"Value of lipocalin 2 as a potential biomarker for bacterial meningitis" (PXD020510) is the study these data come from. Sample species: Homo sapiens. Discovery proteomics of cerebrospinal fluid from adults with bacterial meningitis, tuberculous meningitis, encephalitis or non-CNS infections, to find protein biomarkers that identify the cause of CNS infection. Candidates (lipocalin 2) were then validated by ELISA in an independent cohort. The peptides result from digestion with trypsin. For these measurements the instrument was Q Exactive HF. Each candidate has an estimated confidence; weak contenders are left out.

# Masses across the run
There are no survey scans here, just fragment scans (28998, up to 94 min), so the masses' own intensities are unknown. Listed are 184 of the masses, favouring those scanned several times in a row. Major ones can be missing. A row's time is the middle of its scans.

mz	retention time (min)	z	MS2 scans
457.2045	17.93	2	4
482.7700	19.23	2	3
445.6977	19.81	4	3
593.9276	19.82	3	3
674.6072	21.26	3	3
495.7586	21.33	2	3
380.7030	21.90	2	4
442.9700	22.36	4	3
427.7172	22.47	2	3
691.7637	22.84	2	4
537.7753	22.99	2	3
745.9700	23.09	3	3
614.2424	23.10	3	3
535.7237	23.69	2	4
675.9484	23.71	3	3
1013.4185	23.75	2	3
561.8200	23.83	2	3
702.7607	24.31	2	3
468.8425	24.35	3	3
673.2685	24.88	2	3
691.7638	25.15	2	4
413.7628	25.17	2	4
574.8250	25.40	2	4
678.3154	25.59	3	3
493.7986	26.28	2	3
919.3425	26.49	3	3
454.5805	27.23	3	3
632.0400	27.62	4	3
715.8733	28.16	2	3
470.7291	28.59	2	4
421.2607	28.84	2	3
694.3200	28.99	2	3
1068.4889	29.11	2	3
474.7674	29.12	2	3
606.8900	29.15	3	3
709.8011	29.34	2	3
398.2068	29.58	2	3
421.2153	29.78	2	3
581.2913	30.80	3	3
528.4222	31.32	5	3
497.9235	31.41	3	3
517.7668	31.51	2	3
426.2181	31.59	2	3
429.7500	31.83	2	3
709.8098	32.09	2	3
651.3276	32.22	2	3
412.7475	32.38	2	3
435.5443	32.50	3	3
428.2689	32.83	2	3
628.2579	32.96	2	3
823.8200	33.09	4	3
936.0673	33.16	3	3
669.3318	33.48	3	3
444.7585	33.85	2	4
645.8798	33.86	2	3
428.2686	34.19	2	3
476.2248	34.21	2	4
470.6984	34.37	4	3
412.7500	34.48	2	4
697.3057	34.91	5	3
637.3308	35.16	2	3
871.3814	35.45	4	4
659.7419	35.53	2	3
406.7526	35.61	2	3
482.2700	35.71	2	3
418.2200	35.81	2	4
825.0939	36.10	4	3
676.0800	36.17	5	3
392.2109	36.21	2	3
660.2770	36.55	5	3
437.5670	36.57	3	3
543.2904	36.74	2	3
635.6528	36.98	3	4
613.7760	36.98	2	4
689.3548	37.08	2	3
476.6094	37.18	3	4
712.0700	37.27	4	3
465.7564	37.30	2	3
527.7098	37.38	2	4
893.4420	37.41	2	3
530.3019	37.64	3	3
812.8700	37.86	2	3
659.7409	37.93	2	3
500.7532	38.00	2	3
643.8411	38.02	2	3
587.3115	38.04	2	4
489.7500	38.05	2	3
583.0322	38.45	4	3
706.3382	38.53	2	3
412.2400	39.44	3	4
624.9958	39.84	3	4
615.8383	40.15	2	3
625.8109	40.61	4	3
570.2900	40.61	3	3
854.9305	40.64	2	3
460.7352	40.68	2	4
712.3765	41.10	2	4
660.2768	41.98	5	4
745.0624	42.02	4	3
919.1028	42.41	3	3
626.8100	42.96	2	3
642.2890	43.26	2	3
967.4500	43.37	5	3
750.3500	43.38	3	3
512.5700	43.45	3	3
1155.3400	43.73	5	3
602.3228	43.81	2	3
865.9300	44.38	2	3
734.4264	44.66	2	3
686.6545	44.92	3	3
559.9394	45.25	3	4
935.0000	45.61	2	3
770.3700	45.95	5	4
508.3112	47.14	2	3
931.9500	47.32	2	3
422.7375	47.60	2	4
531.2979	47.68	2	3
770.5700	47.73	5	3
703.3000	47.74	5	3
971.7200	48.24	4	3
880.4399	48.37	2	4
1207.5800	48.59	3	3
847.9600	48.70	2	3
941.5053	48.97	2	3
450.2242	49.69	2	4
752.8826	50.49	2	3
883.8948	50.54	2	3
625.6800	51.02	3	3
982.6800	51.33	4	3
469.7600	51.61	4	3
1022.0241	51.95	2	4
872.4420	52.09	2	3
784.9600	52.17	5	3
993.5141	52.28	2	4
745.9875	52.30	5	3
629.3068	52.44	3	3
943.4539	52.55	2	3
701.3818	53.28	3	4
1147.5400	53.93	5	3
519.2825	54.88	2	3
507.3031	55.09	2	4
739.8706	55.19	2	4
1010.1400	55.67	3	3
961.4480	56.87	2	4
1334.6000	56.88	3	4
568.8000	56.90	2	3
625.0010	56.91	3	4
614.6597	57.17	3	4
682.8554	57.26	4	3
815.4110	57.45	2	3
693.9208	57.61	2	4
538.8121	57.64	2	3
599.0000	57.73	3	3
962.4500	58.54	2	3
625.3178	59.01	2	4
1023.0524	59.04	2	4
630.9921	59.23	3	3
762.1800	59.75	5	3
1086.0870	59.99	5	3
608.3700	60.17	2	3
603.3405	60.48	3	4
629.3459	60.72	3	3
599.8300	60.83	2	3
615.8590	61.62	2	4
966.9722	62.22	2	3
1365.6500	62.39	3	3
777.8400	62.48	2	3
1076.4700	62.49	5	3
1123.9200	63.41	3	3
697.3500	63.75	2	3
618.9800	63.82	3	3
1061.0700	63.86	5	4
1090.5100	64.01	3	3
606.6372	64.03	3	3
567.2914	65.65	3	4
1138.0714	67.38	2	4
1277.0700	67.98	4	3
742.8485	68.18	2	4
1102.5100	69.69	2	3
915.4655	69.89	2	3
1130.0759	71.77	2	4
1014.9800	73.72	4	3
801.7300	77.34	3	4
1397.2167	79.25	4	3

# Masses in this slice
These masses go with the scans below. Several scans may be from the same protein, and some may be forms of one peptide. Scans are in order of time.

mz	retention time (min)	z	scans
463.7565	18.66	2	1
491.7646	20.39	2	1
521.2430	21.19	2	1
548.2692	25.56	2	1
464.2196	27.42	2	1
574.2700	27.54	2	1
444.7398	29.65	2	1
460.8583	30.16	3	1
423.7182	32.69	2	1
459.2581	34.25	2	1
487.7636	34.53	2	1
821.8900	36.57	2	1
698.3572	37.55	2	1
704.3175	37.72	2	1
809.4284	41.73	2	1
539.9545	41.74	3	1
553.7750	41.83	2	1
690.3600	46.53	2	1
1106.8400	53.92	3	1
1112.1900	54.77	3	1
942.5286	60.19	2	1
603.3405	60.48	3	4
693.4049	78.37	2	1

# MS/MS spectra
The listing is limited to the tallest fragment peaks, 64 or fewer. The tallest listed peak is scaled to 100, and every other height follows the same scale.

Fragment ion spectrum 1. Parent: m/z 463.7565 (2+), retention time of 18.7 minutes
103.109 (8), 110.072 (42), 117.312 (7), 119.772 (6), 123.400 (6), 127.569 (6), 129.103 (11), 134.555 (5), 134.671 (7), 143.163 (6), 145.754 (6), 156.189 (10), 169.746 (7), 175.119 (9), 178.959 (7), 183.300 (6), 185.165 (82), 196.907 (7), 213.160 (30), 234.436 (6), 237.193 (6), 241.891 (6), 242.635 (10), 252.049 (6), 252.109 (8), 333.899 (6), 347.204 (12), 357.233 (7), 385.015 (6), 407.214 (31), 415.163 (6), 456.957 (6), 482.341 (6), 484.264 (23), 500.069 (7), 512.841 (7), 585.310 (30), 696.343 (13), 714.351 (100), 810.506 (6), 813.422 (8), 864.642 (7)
Interpretation: LVETHATR (0.99)
Protein: Amyloid beta precursor like protein 1 (APLP1, P51693)
Marked peaks: 714.35 y6 | 185.17 a2 | 110.07 imm(H) | 407.21 y7^2 | 585.31 y5 | 213.16 b2 | 484.26 y4 | 696.34 y6-H2O | 347.20 y3 | 242.64 y4^2 | 175.12 y1 | 813.42 y7

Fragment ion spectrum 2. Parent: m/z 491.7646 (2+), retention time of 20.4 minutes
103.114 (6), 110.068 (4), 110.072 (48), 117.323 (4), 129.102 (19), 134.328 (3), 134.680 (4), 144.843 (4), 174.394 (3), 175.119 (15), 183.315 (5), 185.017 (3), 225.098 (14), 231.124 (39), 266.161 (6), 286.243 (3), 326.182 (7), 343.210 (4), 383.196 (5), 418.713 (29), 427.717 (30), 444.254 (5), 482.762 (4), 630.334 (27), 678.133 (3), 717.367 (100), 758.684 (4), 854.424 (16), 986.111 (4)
Interpretation: KHSWTPAR (0.99)
Protein: Immunoglobulin lambda variable 7-43 (IGLV7-43, P04211) (or a close relative)
Marked peaks: 717.37 y6 | 110.07 imm(H) | 427.72 y7^2 | 418.71 y7-H2O^2 | 630.33 y5 | 854.42 y7 | 175.12 y1 | 225.10 int(HS) | 326.18 y3-NH3 | 266.16 b2 | 444.25 y4 | 482.76 precursor-H2O^2 | 343.21 y3

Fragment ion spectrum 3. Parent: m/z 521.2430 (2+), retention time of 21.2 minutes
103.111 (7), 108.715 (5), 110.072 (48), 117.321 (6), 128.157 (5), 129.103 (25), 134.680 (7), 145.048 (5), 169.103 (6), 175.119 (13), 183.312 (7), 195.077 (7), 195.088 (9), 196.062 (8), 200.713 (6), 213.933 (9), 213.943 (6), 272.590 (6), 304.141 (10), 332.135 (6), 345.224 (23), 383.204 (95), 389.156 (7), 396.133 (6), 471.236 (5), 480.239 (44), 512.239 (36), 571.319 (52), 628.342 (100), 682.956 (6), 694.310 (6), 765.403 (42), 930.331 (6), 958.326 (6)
Interpretation: EM[+15.9949]HGPEGLR (0.99)
Protein: Alpha-2-macroglobulin (A2M, P01023)
Marked peaks: 628.34 y6 | 383.20 y7^2 | 571.32 y5 | 110.07 imm(H) | 765.40 y7 | 512.24 precursor-H2O^2 | 345.22 y3 | 175.12 y1 | 195.09 int(HG) | 396.13 b3-H2O

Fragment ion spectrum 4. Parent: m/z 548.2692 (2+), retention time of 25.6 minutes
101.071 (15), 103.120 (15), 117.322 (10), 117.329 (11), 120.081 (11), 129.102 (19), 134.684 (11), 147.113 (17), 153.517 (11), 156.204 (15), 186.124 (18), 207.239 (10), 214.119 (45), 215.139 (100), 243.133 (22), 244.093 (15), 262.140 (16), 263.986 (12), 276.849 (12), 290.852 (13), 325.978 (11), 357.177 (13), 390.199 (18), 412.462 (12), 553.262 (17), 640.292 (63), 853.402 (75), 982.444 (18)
Interpretation: IENVSYQDK (0.99)
Protein: Neural cell adhesion molecule L1-like protein (CHL1, O00533)
Marked peaks: 215.14 a2 | 853.40 y7 | 640.29 y5 | 214.12 int(NV) | 243.13 b2 | 129.10 y1-H2O | 390.20 y3 | 982.44 y8 | 186.12 int(NV-CO) | 147.11 y1 | 553.26 y4 | 262.14 y2 | 244.09 int(EN) | 101.07 imm(Q) | 357.18 b3

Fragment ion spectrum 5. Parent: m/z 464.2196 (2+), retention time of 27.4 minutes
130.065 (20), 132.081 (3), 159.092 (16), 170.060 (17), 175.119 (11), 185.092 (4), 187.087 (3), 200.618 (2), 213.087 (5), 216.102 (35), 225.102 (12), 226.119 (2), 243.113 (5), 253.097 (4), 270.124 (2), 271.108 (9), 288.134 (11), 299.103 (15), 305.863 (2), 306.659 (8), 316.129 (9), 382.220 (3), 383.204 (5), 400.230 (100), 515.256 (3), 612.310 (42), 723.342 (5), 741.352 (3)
Interpretation: WEPDPQR (0.99)
Protein: Amyloid beta precursor like protein 1 (APLP1, P51693)
Marked peaks: 400.23 y3 | 612.31 y5 | 159.09 imm(W) | 175.12 y1 | 288.13 a2 | 316.13 b2 | 306.66 y5^2 | 383.20 y3-NH3 | 213.09 int(PD) | 723.34 y6-H2O | 185.09 int(PD-CO) | 741.35 y6 | 515.26 y4 | 382.22 y3-H2O | 226.12 int(PQ)

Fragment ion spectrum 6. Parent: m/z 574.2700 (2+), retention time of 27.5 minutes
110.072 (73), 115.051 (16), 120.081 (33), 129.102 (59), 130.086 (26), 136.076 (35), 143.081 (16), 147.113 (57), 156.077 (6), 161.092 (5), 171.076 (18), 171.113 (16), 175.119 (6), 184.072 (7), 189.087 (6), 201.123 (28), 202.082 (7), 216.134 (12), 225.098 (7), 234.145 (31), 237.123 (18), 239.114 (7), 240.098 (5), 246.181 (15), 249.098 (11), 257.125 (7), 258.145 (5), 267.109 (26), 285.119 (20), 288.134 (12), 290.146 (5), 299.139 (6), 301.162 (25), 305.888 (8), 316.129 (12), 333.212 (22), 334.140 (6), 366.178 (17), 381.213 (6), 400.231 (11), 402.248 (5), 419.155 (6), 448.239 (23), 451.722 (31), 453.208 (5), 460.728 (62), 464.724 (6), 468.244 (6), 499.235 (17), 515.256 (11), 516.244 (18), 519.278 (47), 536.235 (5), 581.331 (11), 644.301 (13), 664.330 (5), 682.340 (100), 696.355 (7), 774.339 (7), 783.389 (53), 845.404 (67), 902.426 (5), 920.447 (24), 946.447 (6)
Interpretation: GGSTYYADSVK (0.99)
Protein: Immunoglobulin heavy variable 3-23 (IGHV3-23, P01764) (or a close relative)
Marked peaks: 682.34 y6 | 845.40 y7 | 129.10 y1-H2O | 147.11 y1 | 519.28 y5 | 136.08 imm(Y) | 130.09 y1-NH3 | 448.24 y4 | 333.21 y3 | 285.12 b4-H2O | 115.05 b2 | 246.18 y2 | 202.08 b3 | 184.07 b3-H2O | 464.72 y8-H2O^2 | 946.45 y8 | 664.33 y6-H2O

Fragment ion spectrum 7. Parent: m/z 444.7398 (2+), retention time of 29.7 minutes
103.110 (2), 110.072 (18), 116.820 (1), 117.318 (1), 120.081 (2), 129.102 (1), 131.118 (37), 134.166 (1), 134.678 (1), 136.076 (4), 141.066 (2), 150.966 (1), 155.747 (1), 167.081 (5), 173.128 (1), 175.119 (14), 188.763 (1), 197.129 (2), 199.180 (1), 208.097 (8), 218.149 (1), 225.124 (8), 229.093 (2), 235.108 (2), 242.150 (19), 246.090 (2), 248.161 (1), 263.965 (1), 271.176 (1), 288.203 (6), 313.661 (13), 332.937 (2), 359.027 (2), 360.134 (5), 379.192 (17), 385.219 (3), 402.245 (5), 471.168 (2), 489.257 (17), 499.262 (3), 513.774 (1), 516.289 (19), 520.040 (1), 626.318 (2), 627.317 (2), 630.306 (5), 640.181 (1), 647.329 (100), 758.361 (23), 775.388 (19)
Interpretation: LQMNNLR (0.98)
Protein: Probable non-functional immunoglobulin heavy variable 3-38 (IGHV3-38, A0A0C4DH36)
Marked peaks: 647.33 y5 | 758.36 y6-NH3 | 775.39 y6 | 516.29 y4 | 242.15 b2 | 175.12 y1 | 225.12 b2-NH3 | 288.20 y2 | 630.31 y5-NH3 | 360.13 int(MNN) | 402.25 y3 | 499.26 y4-NH3 | 385.22 y3-NH3 | 229.09 int(NN) | 246.09 int(MN) | 271.18 y2-NH3

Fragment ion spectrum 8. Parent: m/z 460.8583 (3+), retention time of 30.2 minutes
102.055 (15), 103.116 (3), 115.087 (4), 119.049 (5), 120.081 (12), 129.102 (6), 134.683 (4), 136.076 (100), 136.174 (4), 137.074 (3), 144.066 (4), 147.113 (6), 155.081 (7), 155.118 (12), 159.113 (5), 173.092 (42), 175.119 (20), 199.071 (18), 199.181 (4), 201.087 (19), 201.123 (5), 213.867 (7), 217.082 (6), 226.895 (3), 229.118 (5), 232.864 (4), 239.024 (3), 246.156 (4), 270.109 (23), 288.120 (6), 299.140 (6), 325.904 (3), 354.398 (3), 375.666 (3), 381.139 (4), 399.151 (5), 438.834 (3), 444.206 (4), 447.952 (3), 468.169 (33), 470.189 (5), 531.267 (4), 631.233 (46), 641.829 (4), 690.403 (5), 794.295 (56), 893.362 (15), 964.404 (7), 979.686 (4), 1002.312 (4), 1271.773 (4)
Interpretation: AEDTAVYYC[+119.0041]AR (0.40) / something unlisted (0.60)
Protein: Immunoglobulin alpha-2 heavy chain (P0DOX2) (or a close relative), if the peptide is right
Marked peaks: 136.08 imm(Y) | 794.30 y5 | 631.23 y4 | 173.09 a2 | 468.17 y3 | 175.12 y1 | 201.09 b2 | 199.07 int(DT-H2O) | 102.06 imm(E) | 893.36 y6 | 964.40 y7 | 217.08 int(DT) | 288.12 a3 | 470.19 b5-H2O | 399.15 b4-H2O | 246.16 y2

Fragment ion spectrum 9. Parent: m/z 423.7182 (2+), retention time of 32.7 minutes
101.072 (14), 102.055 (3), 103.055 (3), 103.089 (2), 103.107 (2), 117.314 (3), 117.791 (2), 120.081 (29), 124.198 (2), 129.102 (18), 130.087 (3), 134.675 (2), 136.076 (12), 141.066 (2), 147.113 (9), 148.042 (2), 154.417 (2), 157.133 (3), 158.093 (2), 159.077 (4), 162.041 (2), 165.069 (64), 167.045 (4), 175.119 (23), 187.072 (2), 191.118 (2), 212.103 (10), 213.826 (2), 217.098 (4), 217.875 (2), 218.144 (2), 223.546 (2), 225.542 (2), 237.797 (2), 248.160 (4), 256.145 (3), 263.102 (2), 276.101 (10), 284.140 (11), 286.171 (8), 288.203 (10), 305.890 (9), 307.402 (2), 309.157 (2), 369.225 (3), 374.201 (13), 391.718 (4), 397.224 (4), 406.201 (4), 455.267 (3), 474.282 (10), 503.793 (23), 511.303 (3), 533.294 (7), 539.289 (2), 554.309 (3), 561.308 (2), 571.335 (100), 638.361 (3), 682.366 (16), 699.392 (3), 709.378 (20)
Interpretation: M[+15.9949]AGPLWR (0.85) / something unlisted (0.15)
Protein: Transmembrane protein 177 (TMEM177, Q53S58)
Marked peaks: 571.34 y4 | 175.12 y1 | 682.37 y6-NH3 | 212.10 b3-CH4SO | 474.28 y3 | 276.10 b3 | 286.17 y4^2 | 391.72 precursor-CH4SO^2 | 397.22 int(PLW) | 699.39 y6 | 554.31 y4-NH3 | 309.16 b4-CH4SO | 158.09 y1-NH3

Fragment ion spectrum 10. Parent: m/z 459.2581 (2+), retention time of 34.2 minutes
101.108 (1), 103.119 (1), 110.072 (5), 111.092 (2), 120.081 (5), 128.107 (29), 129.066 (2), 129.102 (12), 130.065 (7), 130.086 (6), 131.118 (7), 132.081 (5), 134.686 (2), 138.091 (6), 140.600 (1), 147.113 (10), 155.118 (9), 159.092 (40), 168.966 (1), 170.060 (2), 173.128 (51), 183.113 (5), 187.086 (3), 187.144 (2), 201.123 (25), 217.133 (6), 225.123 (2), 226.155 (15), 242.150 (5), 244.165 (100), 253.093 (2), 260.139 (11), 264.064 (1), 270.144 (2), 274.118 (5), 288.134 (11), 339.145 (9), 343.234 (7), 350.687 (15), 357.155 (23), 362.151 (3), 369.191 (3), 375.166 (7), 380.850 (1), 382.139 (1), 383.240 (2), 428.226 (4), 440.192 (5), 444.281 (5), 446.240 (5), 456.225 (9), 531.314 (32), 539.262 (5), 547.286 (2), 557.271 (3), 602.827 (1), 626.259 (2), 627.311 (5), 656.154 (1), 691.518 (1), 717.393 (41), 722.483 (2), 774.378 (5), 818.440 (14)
Interpretation: VTWSTVPK (0.99)
Protein: Neural cell adhesion molecule L1-like protein (CHL1, O00533)
Marked peaks: 244.17 y2 | 173.13 a2 | 717.39 y6 | 159.09 imm(W) | 531.31 y5 | 201.12 b2 | 357.16 int(TWS-H2O) | 226.16 y2-H2O | 350.69 y6-NH3^2 | 818.44 y7 | 129.10 y1-H2O | 260.14 int(TW-CO) | 288.13 int(TW) | 147.11 y1 | 456.23 b4-H2O | 375.17 int(TWS) | 343.23 y3 | 130.09 y1-NH3 | 444.28 y4 | 274.12 int(WS) | 183.11 b2-H2O | 557.27 b5-H2O | 369.19 b3-H2O | 101.11 imm(K)

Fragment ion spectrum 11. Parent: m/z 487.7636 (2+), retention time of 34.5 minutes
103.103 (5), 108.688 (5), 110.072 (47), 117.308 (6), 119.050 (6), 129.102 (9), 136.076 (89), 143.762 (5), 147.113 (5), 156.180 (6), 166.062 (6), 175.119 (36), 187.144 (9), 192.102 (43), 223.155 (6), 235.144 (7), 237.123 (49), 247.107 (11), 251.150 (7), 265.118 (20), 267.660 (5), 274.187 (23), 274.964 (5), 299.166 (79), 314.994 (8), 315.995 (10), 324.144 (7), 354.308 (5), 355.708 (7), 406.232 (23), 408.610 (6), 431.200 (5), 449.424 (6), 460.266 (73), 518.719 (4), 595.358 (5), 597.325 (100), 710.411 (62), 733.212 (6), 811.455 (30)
Interpretation: YTIHWVR (0.99)
Protein: Immunoglobulin gamma-1 heavy chain (P0DOX5)
Marked peaks: 597.33 y4 | 136.08 imm(Y) | 299.17 y4^2 | 460.27 y3 | 710.41 y5 | 237.12 a2 | 110.07 imm(H) | 175.12 y1 | 811.46 y6 | 406.23 y6^2 | 274.19 y2 | 265.12 b2 | 247.11 b2-H2O | 355.71 y5^2 | 324.14 int(HW) | 251.15 int(IH) | 223.16 int(IH-CO)

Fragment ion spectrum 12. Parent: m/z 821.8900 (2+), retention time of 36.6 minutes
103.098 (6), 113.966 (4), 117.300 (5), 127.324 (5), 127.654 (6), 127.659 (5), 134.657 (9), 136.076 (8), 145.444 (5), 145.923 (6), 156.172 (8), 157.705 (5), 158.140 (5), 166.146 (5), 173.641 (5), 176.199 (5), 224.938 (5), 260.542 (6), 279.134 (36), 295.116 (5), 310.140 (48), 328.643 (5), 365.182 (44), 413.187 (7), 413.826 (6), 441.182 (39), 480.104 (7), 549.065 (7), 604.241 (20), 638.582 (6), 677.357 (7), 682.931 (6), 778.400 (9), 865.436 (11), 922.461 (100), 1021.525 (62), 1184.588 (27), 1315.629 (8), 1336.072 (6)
Interpretation: EPTMYVGSTSVQTSR (0.99)
Protein: Complement C1s subcomponent (C1S, P09871)
Marked peaks: 922.46 y9 | 1021.53 y10 | 310.14 b3-H2O | 441.18 b4-H2O | 1184.59 y11 | 604.24 b5-H2O | 865.44 y8 | 778.40 y7 | 136.08 imm(Y) | 1315.63 y12 | 677.36 y6

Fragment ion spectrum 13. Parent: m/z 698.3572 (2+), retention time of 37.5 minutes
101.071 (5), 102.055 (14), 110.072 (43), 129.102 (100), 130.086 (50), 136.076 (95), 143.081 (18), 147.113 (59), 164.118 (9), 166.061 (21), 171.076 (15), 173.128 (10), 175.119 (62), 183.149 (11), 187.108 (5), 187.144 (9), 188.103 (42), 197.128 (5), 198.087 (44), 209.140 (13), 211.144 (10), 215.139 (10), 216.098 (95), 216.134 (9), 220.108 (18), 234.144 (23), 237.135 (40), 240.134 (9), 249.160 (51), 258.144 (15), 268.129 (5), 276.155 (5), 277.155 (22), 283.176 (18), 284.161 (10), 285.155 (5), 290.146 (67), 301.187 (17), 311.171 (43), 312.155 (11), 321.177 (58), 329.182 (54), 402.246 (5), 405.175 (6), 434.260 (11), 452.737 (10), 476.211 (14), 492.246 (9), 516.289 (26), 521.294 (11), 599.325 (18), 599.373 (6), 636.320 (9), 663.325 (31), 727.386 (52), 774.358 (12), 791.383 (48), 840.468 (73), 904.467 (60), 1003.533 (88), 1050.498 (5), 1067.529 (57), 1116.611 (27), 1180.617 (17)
Relative to scan 7, the neutral mass is about 507.23 Da heavier. The peaks in common include scan 7's y1, y3 and y4.
Interpretation: NTLYLQM[+15.9949]NNLR (0.99)
Protein: Probable non-functional immunoglobulin heavy variable 3-38 (IGHV3-38, A0A0C4DH36)
Marked peaks: 216.10 b2 | 136.08 imm(Y) | 1003.53 y8-CH4SO | 840.47 y7-CH4SO | 175.12 y1 | 904.47 y7 | 1067.53 y8 | 329.18 b3 | 727.39 y6-CH4SO | 249.16 int(LY-CO) | 791.38 y6 | 198.09 b2-H2O | 311.17 b3-H2O | 188.10 a2 | 663.33 y5 | 1116.61 y9-CH4SO | 516.29 y4 | 277.16 int(LY) | 599.33 y5-CH4SO | 301.19 a3 | 1180.62 y9 | 774.36 y6-NH3 | 312.16 b3-NH3 | 452.74 y7^2 | 215.14 int(TL) | 492.25 b4 | 187.14 int(TL-CO) | 1050.50 y8-NH3 | 402.25 y3 | 101.07 imm(Q) | 197.13 int(TL-H2O)

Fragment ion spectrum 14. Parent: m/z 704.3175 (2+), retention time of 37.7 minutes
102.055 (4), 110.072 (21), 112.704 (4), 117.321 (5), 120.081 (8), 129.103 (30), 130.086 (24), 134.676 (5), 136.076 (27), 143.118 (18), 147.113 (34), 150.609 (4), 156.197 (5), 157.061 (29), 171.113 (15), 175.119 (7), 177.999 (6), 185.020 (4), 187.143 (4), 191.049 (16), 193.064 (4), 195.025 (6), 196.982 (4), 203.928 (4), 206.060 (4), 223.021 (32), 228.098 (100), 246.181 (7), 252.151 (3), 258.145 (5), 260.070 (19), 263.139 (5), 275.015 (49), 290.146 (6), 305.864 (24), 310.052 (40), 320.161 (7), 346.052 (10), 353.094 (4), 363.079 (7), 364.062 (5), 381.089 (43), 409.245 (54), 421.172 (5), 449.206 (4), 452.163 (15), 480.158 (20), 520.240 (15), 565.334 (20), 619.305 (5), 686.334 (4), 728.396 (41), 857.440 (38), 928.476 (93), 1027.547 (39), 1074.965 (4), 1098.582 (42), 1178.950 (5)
Interpretation: SC[+119.0041]AVAEYGVYVK (0.40) / something unlisted (0.60)
Protein: Haptoglobin (HP, P00738) (or a close relative), if the peptide is right
Marked peaks: 928.48 y8 | 409.25 y3 | 381.09 b3 | 1098.58 y10 | 728.40 y6 | 310.05 b2 | 1027.55 y9 | 857.44 y7 | 147.11 y1 | 129.10 y1-H2O | 136.08 imm(Y) | 130.09 y1-NH3 | 480.16 b4 | 565.33 y5 | 143.12 int(AV-CO) | 171.11 int(AV) | 452.16 a4 | 363.08 b3-H2O | 246.18 y2 | 320.16 int(YGV) | 263.14 int(VY) | 421.17 int(AEYG) | 449.21 int(EYGV) | 102.06 imm(E) | 353.09 a3

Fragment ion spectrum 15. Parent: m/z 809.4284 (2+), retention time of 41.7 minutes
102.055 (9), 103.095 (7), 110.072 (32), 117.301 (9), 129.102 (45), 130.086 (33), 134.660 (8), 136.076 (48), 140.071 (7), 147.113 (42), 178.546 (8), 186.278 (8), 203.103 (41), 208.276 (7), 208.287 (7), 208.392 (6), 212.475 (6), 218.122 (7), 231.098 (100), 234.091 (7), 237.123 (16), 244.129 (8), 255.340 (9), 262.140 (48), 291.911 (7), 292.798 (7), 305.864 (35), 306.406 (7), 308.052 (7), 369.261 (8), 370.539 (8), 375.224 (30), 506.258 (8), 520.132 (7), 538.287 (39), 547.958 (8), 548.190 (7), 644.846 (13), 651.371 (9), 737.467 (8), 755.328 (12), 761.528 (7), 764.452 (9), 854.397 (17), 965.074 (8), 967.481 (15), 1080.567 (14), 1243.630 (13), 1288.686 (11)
Interpretation: TEVSSNHVLIYLDK (0.99)
Protein: Alpha-2-macroglobulin (A2M, P01023)
Marked peaks: 231.10 b2 | 262.14 y2 | 136.08 imm(Y) | 129.10 y1-H2O | 147.11 y1 | 203.10 a2 | 538.29 y4 | 130.09 y1-NH3 | 110.07 imm(H) | 375.22 y3 | 854.40 b8 | 967.48 b9 | 1080.57 b10 | 1243.63 b11 | 644.85 y11^2 | 755.33 b7 | 1288.69 y11 | 764.45 y6 | 102.06 imm(E) | 651.37 y5 | 244.13 y2-H2O

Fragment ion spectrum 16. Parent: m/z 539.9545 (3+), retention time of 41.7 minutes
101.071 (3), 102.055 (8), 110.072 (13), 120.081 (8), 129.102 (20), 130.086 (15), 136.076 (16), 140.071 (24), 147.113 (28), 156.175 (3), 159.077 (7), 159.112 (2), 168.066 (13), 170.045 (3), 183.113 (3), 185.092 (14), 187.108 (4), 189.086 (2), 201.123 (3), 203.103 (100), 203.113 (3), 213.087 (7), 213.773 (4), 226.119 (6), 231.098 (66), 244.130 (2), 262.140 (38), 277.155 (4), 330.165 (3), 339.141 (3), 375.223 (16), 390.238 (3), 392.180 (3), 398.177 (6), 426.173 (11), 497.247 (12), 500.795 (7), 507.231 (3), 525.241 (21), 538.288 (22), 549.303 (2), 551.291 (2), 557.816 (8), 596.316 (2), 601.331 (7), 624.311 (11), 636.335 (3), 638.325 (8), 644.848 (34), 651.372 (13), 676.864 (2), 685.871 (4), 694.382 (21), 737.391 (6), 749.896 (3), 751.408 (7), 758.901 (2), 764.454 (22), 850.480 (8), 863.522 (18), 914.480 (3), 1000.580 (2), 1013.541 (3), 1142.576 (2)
The same neutral mass as scan 15, at another charge and at about the same time. Shared peaks include that scan's b2, y1, y2, y3, y4, y5, y6 and y11^2.
Interpretation: TEVSSNHVLIYLDK (0.99)
Protein: Alpha-2-macroglobulin (A2M, P01023)
Marked peaks: 203.10 a2 | 231.10 b2 | 262.14 y2 | 644.85 y11^2 | 147.11 y1 | 764.45 y6 | 538.29 y4 | 694.38 y12^2 | 129.10 y1-H2O | 863.52 y7 | 136.08 imm(Y) | 375.22 y3 | 130.09 y1-NH3 | 110.07 imm(H) | 651.37 y5 | 426.17 int(SSNH) | 557.82 y9^2 | 102.06 imm(E) | 213.09 b2-H2O | 500.80 y8^2 | 601.33 y10^2 | 187.11 int(VS) | 685.87 y12-NH3^2 | 277.16 int(IY) | 749.90 y13-H2O^2 | 392.18 int(YLD) | 390.24 int(LIY) | 636.34 y11-NH3^2 | 339.14 int(SNH) | 330.17 b3 | 1000.58 y8 | 549.30 y9-NH3^2 | 758.90 y13^2 | 159.11 int(VS-CO) | 244.13 y2-H2O

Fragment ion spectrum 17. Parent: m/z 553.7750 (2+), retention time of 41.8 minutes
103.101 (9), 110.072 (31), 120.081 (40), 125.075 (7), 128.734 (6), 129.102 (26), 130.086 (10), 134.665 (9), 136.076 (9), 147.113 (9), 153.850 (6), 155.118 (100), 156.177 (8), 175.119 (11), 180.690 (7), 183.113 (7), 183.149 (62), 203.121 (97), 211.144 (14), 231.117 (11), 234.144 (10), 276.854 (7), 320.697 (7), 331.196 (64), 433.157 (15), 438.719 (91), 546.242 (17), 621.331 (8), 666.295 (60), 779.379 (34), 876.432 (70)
Interpretation: VMPIC[+119.0041]LPSK (0.40) / something unlisted (0.60)
Protein: Haptoglobin (HP, P00738) (or a close relative), if the peptide is right
Marked peaks: 203.12 a2 | 438.72 y7^2 | 876.43 y7 | 331.20 y3 | 183.15 int(PI-CO) | 666.30 y5 | 779.38 y6 | 129.10 y1-H2O | 546.24 int(PIC[+119.0041]L) | 433.16 int(PIC[+119.0041]) | 211.14 int(PI) | 231.12 b2 | 130.09 y1-NH3 | 234.14 y2 | 147.11 y1

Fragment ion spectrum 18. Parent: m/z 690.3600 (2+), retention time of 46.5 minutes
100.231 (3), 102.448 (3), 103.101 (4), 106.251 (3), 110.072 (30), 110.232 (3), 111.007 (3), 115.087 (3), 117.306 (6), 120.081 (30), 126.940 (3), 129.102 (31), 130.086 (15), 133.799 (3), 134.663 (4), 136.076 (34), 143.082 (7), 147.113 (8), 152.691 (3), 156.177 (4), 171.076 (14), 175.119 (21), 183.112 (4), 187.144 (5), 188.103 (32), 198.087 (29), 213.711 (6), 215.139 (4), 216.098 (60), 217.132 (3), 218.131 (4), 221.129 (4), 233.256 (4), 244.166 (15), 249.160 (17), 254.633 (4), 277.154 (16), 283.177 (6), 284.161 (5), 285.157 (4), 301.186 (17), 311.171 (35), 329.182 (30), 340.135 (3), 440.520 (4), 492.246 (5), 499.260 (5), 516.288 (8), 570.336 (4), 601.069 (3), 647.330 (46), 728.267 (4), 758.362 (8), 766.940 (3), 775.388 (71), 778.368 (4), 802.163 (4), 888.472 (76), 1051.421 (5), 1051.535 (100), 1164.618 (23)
Relative to scan 13, the neutral mass is about 15.99 Da lighter. Shared peaks include that scan's b2, b3, b4, y1 and y4. Moved by the same mass: that scan's y5 to 647.33, y6 to 775.39, y7 to 888.47, y8 to 1051.54, y9 to 1164.62.
Interpretation: NTLYLQMNNLR (0.99)
Protein: Probable non-functional immunoglobulin heavy variable 3-38 (IGHV3-38, A0A0C4DH36)
Marked peaks: 1051.54 y8 | 888.47 y7 | 775.39 y6 | 216.10 b2 | 647.33 y5 | 311.17 b3-H2O | 136.08 imm(Y) | 188.10 a2 | 329.18 b3 | 198.09 b2-H2O | 1164.62 y9 | 175.12 y1 | 249.16 int(LY-CO) | 301.19 a3 | 277.15 int(LY) | 516.29 y4 | 758.36 y6-NH3 | 187.14 int(TL-CO) | 499.26 y4-NH3 | 492.25 b4 | 215.14 int(TL)

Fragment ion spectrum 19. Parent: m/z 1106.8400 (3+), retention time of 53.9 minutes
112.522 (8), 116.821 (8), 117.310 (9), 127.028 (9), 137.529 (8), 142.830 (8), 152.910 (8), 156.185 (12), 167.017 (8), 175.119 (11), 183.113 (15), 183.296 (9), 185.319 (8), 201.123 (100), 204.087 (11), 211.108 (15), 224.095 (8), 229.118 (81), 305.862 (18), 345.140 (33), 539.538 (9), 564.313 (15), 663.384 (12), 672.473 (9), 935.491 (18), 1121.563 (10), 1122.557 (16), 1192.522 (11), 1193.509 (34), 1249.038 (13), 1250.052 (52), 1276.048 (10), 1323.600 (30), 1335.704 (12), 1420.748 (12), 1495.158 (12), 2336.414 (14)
Interpretation: EVVTDQFLCSGTQEDESPCKGESGGAVFLER as its M+1 isotope (0.90)
Protein: Complement C2 (C2, P06681)
Marked peaks: 201.12 a2 | 229.12 b2 | 1250.05 y24^2 | 1193.51 y23^2 | 345.14 int(TDQ) | 1323.60 y25^2 | 935.49 y9 | 211.11 b2-H2O | 564.31 y4 | 663.38 y5 | 175.12 y1 | 1121.56 y11

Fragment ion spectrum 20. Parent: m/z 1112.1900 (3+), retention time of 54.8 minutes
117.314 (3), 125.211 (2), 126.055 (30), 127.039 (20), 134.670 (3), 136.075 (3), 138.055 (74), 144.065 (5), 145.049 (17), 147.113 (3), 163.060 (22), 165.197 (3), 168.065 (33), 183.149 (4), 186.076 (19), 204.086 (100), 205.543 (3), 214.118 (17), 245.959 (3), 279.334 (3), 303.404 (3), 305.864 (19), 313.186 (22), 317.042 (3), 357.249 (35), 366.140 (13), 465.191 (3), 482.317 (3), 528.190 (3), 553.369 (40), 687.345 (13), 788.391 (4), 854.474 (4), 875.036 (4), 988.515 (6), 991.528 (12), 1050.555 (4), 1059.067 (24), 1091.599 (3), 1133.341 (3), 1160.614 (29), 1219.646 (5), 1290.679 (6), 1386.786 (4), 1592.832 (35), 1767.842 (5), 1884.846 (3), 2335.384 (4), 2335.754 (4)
Interpretation: VNVVN[+1216.4229]STLAEVHWDPVPLK as its M+1 isotope (0.90)
Protein: Neuronal cell adhesion molecule (NRCAM, Q92823)
Marked peaks: 204.09 oxonium HexNAc | 138.06 oxonium HexNAc fragment | 553.37 y5 | 357.25 y3 | 168.07 oxonium HexNAc-2H2O | 1160.61 Y1^2 | 1059.07 Y0^2 | 313.19 b3 | 186.08 oxonium HexNAc-H2O | 214.12 b2 | 366.14 oxonium HexHexNAc | 991.53 y8 | 1290.68 y11 | 144.07 oxonium HexNAc fragment | 1219.65 y10 | 854.47 y7 | 528.19 oxonium Hex2HexNAc | 147.11 y1

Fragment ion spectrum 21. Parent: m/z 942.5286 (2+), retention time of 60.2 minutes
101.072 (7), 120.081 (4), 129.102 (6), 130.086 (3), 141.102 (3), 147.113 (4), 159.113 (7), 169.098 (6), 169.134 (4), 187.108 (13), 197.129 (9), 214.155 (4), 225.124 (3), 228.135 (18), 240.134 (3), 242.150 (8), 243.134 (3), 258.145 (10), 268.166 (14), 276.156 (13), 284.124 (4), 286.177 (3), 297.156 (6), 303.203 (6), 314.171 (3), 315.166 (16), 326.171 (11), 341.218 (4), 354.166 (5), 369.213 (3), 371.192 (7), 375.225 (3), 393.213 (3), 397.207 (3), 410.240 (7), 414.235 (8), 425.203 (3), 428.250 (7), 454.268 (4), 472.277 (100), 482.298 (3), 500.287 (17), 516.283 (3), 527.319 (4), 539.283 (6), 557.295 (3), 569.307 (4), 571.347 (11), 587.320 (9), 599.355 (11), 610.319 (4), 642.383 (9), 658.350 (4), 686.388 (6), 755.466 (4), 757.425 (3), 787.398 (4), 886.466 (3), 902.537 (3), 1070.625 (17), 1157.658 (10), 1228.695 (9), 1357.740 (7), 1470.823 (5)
Interpretation: VSVQLEASPAFLAVPVEK (0.99)
Protein: Alpha-2-macroglobulin (A2M, P01023)
Marked peaks: 472.28 y4 | 228.14 int(VQ) | 500.29 int(PAFLA) | 1070.63 y10 | 315.17 int(SVQ) | 268.17 b3-H2O | 187.11 b2 | 276.16 y2 | 599.36 int(PAFLAV) | 571.35 y5 | 326.17 int(PVE) | 258.15 y2-H2O | 1157.66 y11 | 642.38 y6 | 197.13 int(VP) | 1228.70 y12 | 414.24 b4 | 242.15 int(QL) | 101.07 imm(Q) | 1357.74 y13 | 428.25 int(SVQL) | 371.19 int(QLE) | 159.11 a2 | 129.10 y1-H2O | 297.16 int(SVQ-H2O) | 169.10 b2-H2O | 1470.82 y14 | 214.16 int(QL-CO) | 341.22 int(VQL) | 120.08 imm(F) | 169.13 int(VP-CO) | 755.47 y7 | 147.11 y1 | 527.32 b5 | 454.27 y4-H2O | 286.18 b3 | 243.13 int(LE) | 314.17 int(LEA) | 902.54 y8 | 375.23 y3 | 397.21 b4-NH3 | 225.12 int(LE-H2O) | 130.09 y1-NH3

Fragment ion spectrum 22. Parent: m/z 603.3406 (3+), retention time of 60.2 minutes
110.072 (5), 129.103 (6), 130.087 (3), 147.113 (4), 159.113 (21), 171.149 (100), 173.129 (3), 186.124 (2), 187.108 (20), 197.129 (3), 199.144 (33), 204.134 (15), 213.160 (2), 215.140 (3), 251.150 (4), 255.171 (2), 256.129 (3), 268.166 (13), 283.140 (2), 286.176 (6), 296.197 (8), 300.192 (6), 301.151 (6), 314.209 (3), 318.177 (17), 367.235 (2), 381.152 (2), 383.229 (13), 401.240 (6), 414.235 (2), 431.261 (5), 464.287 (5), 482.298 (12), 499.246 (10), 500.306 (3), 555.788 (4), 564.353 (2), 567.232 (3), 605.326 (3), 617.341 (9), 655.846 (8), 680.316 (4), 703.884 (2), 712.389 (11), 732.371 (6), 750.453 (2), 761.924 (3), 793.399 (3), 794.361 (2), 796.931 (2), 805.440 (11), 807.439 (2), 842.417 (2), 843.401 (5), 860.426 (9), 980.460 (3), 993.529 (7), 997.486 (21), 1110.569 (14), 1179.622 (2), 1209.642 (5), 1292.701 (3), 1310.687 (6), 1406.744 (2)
Interpretation: VVSVLTVLHQDWLNGK (0.99)
Protein: Immunoglobulin gamma-1 heavy chain (P0DOX5) (or a close relative)
Marked peaks: 171.15 a2 | 199.14 b2 | 997.49 y8 | 187.11 y2-NH3 | 318.18 y3 | 204.13 y2 | 1110.57 y9 | 268.17 b3-H2O | 712.39 y12^2 | 805.44 y14^2 | 499.25 y8^2 | 860.43 y7 | 617.34 y5 | 296.20 int(VLT-H2O) | 655.85 y11^2 | 301.15 y3-NH3 | 129.10 y1-H2O | 732.37 y6 | 300.19 int(SVL) | 401.24 int(SVLT) | 1310.69 y11 | 286.18 b3 | 431.26 y4 | 1209.64 y10 | 843.40 y7-NH3 | 110.07 imm(H) | 555.79 y9^2 | 147.11 y1 | 251.15 int(LH) | 215.14 int(LT) | 605.33 y10^2 | 980.46 y8-NH3 | 314.21 int(VLT) | 130.09 y1-NH3 | 197.13 int(LT-H2O) | 761.92 y13^2 | 567.23 int(HQDW) | 381.15 int(HQD) | 1406.74 y12-NH3 | 186.12 y2-H2O | 213.16 int(VL) | 367.24 b4-H2O | 414.24 y4-NH3 | 796.93 y14-NH3^2 | 842.42 y7-H2O

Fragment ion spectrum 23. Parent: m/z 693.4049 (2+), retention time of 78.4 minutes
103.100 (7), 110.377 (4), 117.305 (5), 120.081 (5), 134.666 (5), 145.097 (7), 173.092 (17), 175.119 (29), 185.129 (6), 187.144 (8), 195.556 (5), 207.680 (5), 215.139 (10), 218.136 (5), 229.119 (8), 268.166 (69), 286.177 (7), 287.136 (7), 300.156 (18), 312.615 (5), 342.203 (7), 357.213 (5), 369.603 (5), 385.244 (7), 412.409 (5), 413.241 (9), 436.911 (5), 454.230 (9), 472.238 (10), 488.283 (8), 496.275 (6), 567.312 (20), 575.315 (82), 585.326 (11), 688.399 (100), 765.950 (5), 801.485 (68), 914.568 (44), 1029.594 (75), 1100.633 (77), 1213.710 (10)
Interpretation: ATIADLILSALER (0.99)
Protein: UPF0764 protein C16orf89 (C16orf89, Q6UX73)
Marked peaks: 688.40 y6 | 575.32 y5 | 1100.63 y10 | 1029.59 y9 | 268.17 b3-H2O | 801.49 y7 | 914.57 y8 | 175.12 y1 | 567.31 b6-H2O | 300.16 int(IAD) | 173.09 b2 | 585.33 b6 | 1213.71 y11 | 472.24 b5 | 215.14 int(TI) | 454.23 b5-H2O | 413.24 int(IADL) | 187.14 int(TI-CO) | 488.28 y4 | 229.12 int(DL) | 286.18 b3 | 385.24 int(ILSA) | 145.10 a2 | 287.14 y2-NH3 | 342.20 int(DLI) | 185.13 int(IA) | 357.21 b4

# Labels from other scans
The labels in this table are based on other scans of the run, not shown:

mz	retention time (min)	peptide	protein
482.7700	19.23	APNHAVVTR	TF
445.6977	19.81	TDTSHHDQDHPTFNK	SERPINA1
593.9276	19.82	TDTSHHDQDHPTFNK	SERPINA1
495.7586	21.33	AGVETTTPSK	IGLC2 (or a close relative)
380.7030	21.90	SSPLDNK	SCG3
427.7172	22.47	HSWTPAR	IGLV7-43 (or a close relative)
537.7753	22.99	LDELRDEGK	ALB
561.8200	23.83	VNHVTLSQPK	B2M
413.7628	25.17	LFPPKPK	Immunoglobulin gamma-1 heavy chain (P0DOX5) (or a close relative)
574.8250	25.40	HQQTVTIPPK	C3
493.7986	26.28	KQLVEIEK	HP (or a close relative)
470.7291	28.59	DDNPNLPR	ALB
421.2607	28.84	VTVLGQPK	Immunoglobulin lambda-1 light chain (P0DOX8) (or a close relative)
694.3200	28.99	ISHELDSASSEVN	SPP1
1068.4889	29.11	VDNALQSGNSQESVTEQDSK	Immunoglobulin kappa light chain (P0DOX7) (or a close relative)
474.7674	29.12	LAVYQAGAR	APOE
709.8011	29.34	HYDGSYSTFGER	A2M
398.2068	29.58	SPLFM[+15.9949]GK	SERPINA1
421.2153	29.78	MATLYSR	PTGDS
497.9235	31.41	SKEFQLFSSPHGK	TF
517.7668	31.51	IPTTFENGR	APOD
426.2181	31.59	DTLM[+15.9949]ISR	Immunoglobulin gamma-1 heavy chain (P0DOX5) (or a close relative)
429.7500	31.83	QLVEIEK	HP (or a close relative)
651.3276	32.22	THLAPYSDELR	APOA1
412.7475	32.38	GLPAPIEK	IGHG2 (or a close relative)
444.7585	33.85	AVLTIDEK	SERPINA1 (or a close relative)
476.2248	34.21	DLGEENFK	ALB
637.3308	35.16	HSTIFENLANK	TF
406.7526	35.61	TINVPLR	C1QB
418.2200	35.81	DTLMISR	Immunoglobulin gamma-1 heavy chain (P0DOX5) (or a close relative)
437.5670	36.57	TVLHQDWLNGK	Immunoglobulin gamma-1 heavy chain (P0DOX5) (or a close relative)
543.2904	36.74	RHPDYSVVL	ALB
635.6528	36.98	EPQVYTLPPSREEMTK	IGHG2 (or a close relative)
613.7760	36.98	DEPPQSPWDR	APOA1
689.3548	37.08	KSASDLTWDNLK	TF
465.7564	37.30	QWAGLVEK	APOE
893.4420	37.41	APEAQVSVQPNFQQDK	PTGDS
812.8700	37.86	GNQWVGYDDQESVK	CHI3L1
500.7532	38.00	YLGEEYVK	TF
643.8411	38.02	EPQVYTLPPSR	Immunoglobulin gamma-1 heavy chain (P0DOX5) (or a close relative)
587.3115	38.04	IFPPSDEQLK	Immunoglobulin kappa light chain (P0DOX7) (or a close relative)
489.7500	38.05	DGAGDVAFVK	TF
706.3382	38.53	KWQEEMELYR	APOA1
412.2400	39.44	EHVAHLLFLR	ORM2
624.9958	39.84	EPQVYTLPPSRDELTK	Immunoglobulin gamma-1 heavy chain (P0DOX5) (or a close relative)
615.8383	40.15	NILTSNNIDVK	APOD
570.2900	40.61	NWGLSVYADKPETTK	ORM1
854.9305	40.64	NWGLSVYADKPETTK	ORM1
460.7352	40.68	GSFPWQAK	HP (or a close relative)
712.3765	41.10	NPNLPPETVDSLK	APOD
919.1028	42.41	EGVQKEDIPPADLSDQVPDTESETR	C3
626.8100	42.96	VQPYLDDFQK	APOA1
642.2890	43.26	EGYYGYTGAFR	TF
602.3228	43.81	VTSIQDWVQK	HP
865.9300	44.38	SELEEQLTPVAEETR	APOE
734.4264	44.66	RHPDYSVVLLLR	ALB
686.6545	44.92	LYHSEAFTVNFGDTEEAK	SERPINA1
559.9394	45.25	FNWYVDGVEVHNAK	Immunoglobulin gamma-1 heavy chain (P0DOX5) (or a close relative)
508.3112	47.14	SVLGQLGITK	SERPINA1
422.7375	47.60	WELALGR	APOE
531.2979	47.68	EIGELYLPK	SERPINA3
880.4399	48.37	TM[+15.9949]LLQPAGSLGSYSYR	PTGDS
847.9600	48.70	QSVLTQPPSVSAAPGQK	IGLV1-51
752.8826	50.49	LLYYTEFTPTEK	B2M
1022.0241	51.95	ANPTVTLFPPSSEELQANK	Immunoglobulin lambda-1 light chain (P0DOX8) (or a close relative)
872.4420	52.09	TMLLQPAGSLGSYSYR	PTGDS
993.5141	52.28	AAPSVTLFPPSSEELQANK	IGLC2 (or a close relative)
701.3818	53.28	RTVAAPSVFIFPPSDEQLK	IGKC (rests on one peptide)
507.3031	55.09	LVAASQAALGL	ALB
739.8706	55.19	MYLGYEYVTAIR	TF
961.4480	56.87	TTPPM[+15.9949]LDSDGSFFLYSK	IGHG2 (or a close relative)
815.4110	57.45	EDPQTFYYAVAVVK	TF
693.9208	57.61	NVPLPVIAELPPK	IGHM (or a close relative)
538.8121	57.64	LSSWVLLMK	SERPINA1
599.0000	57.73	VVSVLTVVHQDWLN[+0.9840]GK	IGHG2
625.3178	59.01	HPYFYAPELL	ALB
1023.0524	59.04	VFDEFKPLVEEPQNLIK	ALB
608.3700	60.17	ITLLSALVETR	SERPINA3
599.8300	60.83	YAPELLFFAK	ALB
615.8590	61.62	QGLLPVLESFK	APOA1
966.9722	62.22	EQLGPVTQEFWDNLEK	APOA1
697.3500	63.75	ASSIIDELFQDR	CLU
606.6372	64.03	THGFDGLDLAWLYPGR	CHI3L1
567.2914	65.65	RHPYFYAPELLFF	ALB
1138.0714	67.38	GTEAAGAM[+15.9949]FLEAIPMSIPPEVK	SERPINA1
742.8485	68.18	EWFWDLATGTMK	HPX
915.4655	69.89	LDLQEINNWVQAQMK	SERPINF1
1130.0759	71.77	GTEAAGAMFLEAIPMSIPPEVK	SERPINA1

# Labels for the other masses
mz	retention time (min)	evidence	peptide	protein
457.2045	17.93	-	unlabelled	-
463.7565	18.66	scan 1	LVETHATR	APLP1
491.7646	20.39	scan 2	KHSWTPAR	IGLV7-43 (or a close relative)
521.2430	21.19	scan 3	EM[+15.9949]HGPEGLR	A2M
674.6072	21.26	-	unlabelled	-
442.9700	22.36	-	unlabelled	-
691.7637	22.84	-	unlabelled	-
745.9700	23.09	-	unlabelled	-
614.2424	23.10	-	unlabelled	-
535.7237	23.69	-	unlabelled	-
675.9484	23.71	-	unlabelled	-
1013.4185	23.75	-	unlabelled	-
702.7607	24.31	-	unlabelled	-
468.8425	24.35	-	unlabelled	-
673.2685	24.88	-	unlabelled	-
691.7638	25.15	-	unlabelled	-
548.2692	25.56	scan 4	IENVSYQDK	CHL1
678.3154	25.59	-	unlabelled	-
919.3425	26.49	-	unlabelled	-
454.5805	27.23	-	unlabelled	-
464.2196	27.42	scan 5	WEPDPQR	APLP1
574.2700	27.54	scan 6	GGSTYYADSVK	IGHV3-23 (or a close relative)
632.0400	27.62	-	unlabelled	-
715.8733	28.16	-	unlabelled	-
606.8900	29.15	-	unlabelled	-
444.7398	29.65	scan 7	LQMNNLR	IGHV3-38
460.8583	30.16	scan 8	AEDTAVYYC[+119.0041]AR (only a guess)	Immunoglobulin alpha-2 heavy chain (P0DOX2) (or a close relative), if the peptide is right
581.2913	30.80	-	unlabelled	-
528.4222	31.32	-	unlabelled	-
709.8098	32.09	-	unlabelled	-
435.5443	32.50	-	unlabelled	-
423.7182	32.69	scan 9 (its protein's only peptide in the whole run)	M[+15.9949]AGPLWR	TMEM177 (rests on one peptide)
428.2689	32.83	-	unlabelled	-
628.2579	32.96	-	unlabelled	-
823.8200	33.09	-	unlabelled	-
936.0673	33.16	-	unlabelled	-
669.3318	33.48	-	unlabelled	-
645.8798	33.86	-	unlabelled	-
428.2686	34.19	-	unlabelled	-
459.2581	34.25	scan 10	VTWSTVPK	CHL1
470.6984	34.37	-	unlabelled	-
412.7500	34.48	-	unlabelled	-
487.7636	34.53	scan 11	YTIHWVR	Immunoglobulin gamma-1 heavy chain (P0DOX5)
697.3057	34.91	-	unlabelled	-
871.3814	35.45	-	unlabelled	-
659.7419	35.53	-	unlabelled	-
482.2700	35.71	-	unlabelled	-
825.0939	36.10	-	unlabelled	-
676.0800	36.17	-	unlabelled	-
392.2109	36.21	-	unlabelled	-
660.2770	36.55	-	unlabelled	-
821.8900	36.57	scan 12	EPTMYVGSTSVQTSR	C1S
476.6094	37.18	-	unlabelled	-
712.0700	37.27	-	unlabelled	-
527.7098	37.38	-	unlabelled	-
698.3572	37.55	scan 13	NTLYLQM[+15.9949]NNLR	IGHV3-38
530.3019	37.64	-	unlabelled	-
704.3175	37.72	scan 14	SC[+119.0041]AVAEYGVYVK (only a guess)	HP (or a close relative), if the peptide is right
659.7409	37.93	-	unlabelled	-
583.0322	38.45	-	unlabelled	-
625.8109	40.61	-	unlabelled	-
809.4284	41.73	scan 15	TEVSSNHVLIYLDK	A2M
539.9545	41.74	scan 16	TEVSSNHVLIYLDK	A2M
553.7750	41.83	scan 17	VMPIC[+119.0041]LPSK (only a guess)	HP (or a close relative), if the peptide is right
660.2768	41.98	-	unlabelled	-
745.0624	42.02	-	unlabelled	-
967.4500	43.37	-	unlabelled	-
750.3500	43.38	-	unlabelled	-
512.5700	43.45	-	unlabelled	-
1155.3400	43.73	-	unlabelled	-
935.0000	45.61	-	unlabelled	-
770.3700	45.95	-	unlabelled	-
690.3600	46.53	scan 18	NTLYLQMNNLR	IGHV3-38
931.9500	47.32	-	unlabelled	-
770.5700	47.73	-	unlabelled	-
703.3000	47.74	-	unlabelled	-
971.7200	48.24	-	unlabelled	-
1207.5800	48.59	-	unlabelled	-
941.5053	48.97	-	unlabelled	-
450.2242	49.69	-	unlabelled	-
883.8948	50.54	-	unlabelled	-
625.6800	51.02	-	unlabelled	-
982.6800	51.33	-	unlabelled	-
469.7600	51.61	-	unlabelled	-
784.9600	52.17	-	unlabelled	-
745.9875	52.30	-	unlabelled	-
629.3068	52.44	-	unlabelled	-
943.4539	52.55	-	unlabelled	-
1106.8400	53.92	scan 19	EVVTDQFLCSGTQEDESPCKGESGGAVFLER as its M+1 isotope	C2
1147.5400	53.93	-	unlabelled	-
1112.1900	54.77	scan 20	VNVVN[+1216.4229]STLAEVHWDPVPLK as its M+1 isotope	NRCAM
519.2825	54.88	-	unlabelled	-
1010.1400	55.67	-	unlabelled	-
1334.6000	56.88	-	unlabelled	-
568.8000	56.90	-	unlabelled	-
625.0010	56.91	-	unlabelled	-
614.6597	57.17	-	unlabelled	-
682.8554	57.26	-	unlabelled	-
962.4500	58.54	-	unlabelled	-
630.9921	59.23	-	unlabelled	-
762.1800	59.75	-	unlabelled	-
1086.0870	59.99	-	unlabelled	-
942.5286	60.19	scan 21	VSVQLEASPAFLAVPVEK	A2M
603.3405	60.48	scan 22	VVSVLTVLHQDWLNGK	Immunoglobulin gamma-1 heavy chain (P0DOX5) (or a close relative)
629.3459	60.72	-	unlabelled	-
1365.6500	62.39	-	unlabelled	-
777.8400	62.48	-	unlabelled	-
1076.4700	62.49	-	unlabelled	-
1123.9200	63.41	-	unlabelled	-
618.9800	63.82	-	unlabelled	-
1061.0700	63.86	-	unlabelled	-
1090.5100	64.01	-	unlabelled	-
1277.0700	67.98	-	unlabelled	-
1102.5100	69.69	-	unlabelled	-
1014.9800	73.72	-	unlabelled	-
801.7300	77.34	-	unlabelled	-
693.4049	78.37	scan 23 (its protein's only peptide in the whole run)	ATIADLILSALER	C16orf89 (rests on one peptide)
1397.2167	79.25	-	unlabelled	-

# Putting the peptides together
- Scans 1 and 5: 2 peptides of Amyloid beta precursor like protein 1 (APLP1, P51693). These scans cover residues 74-80 and 372-379 of its 650 residues.
- Scans 3, 15, 16 and 21: 3 peptides of Alpha-2-macroglobulin (A2M, P01023). These scans cover residues 696-704, 824-841 and 1408-1421 of its 1474 residues.
- Scans 4 and 10: 2 peptides of Neural cell adhesion molecule L1-like protein (CHL1, O00533). These scans cover residues 297-305 and 828-835 of its 1208 residues.
- Scans 7, 13 and 18: 2 peptides of Probable non-functional immunoglobulin heavy variable 3-38 (IGHV3-38, A0A0C4DH36). These scans cover residues 94-104 of its 116 residues.
- Scans 11 and 22: 2 peptides of Immunoglobulin gamma-1 heavy chain (P0DOX5). These scans cover residues 32-38 and 304-319 of its 449 residues. 1 of the peptides could also come from a close relative.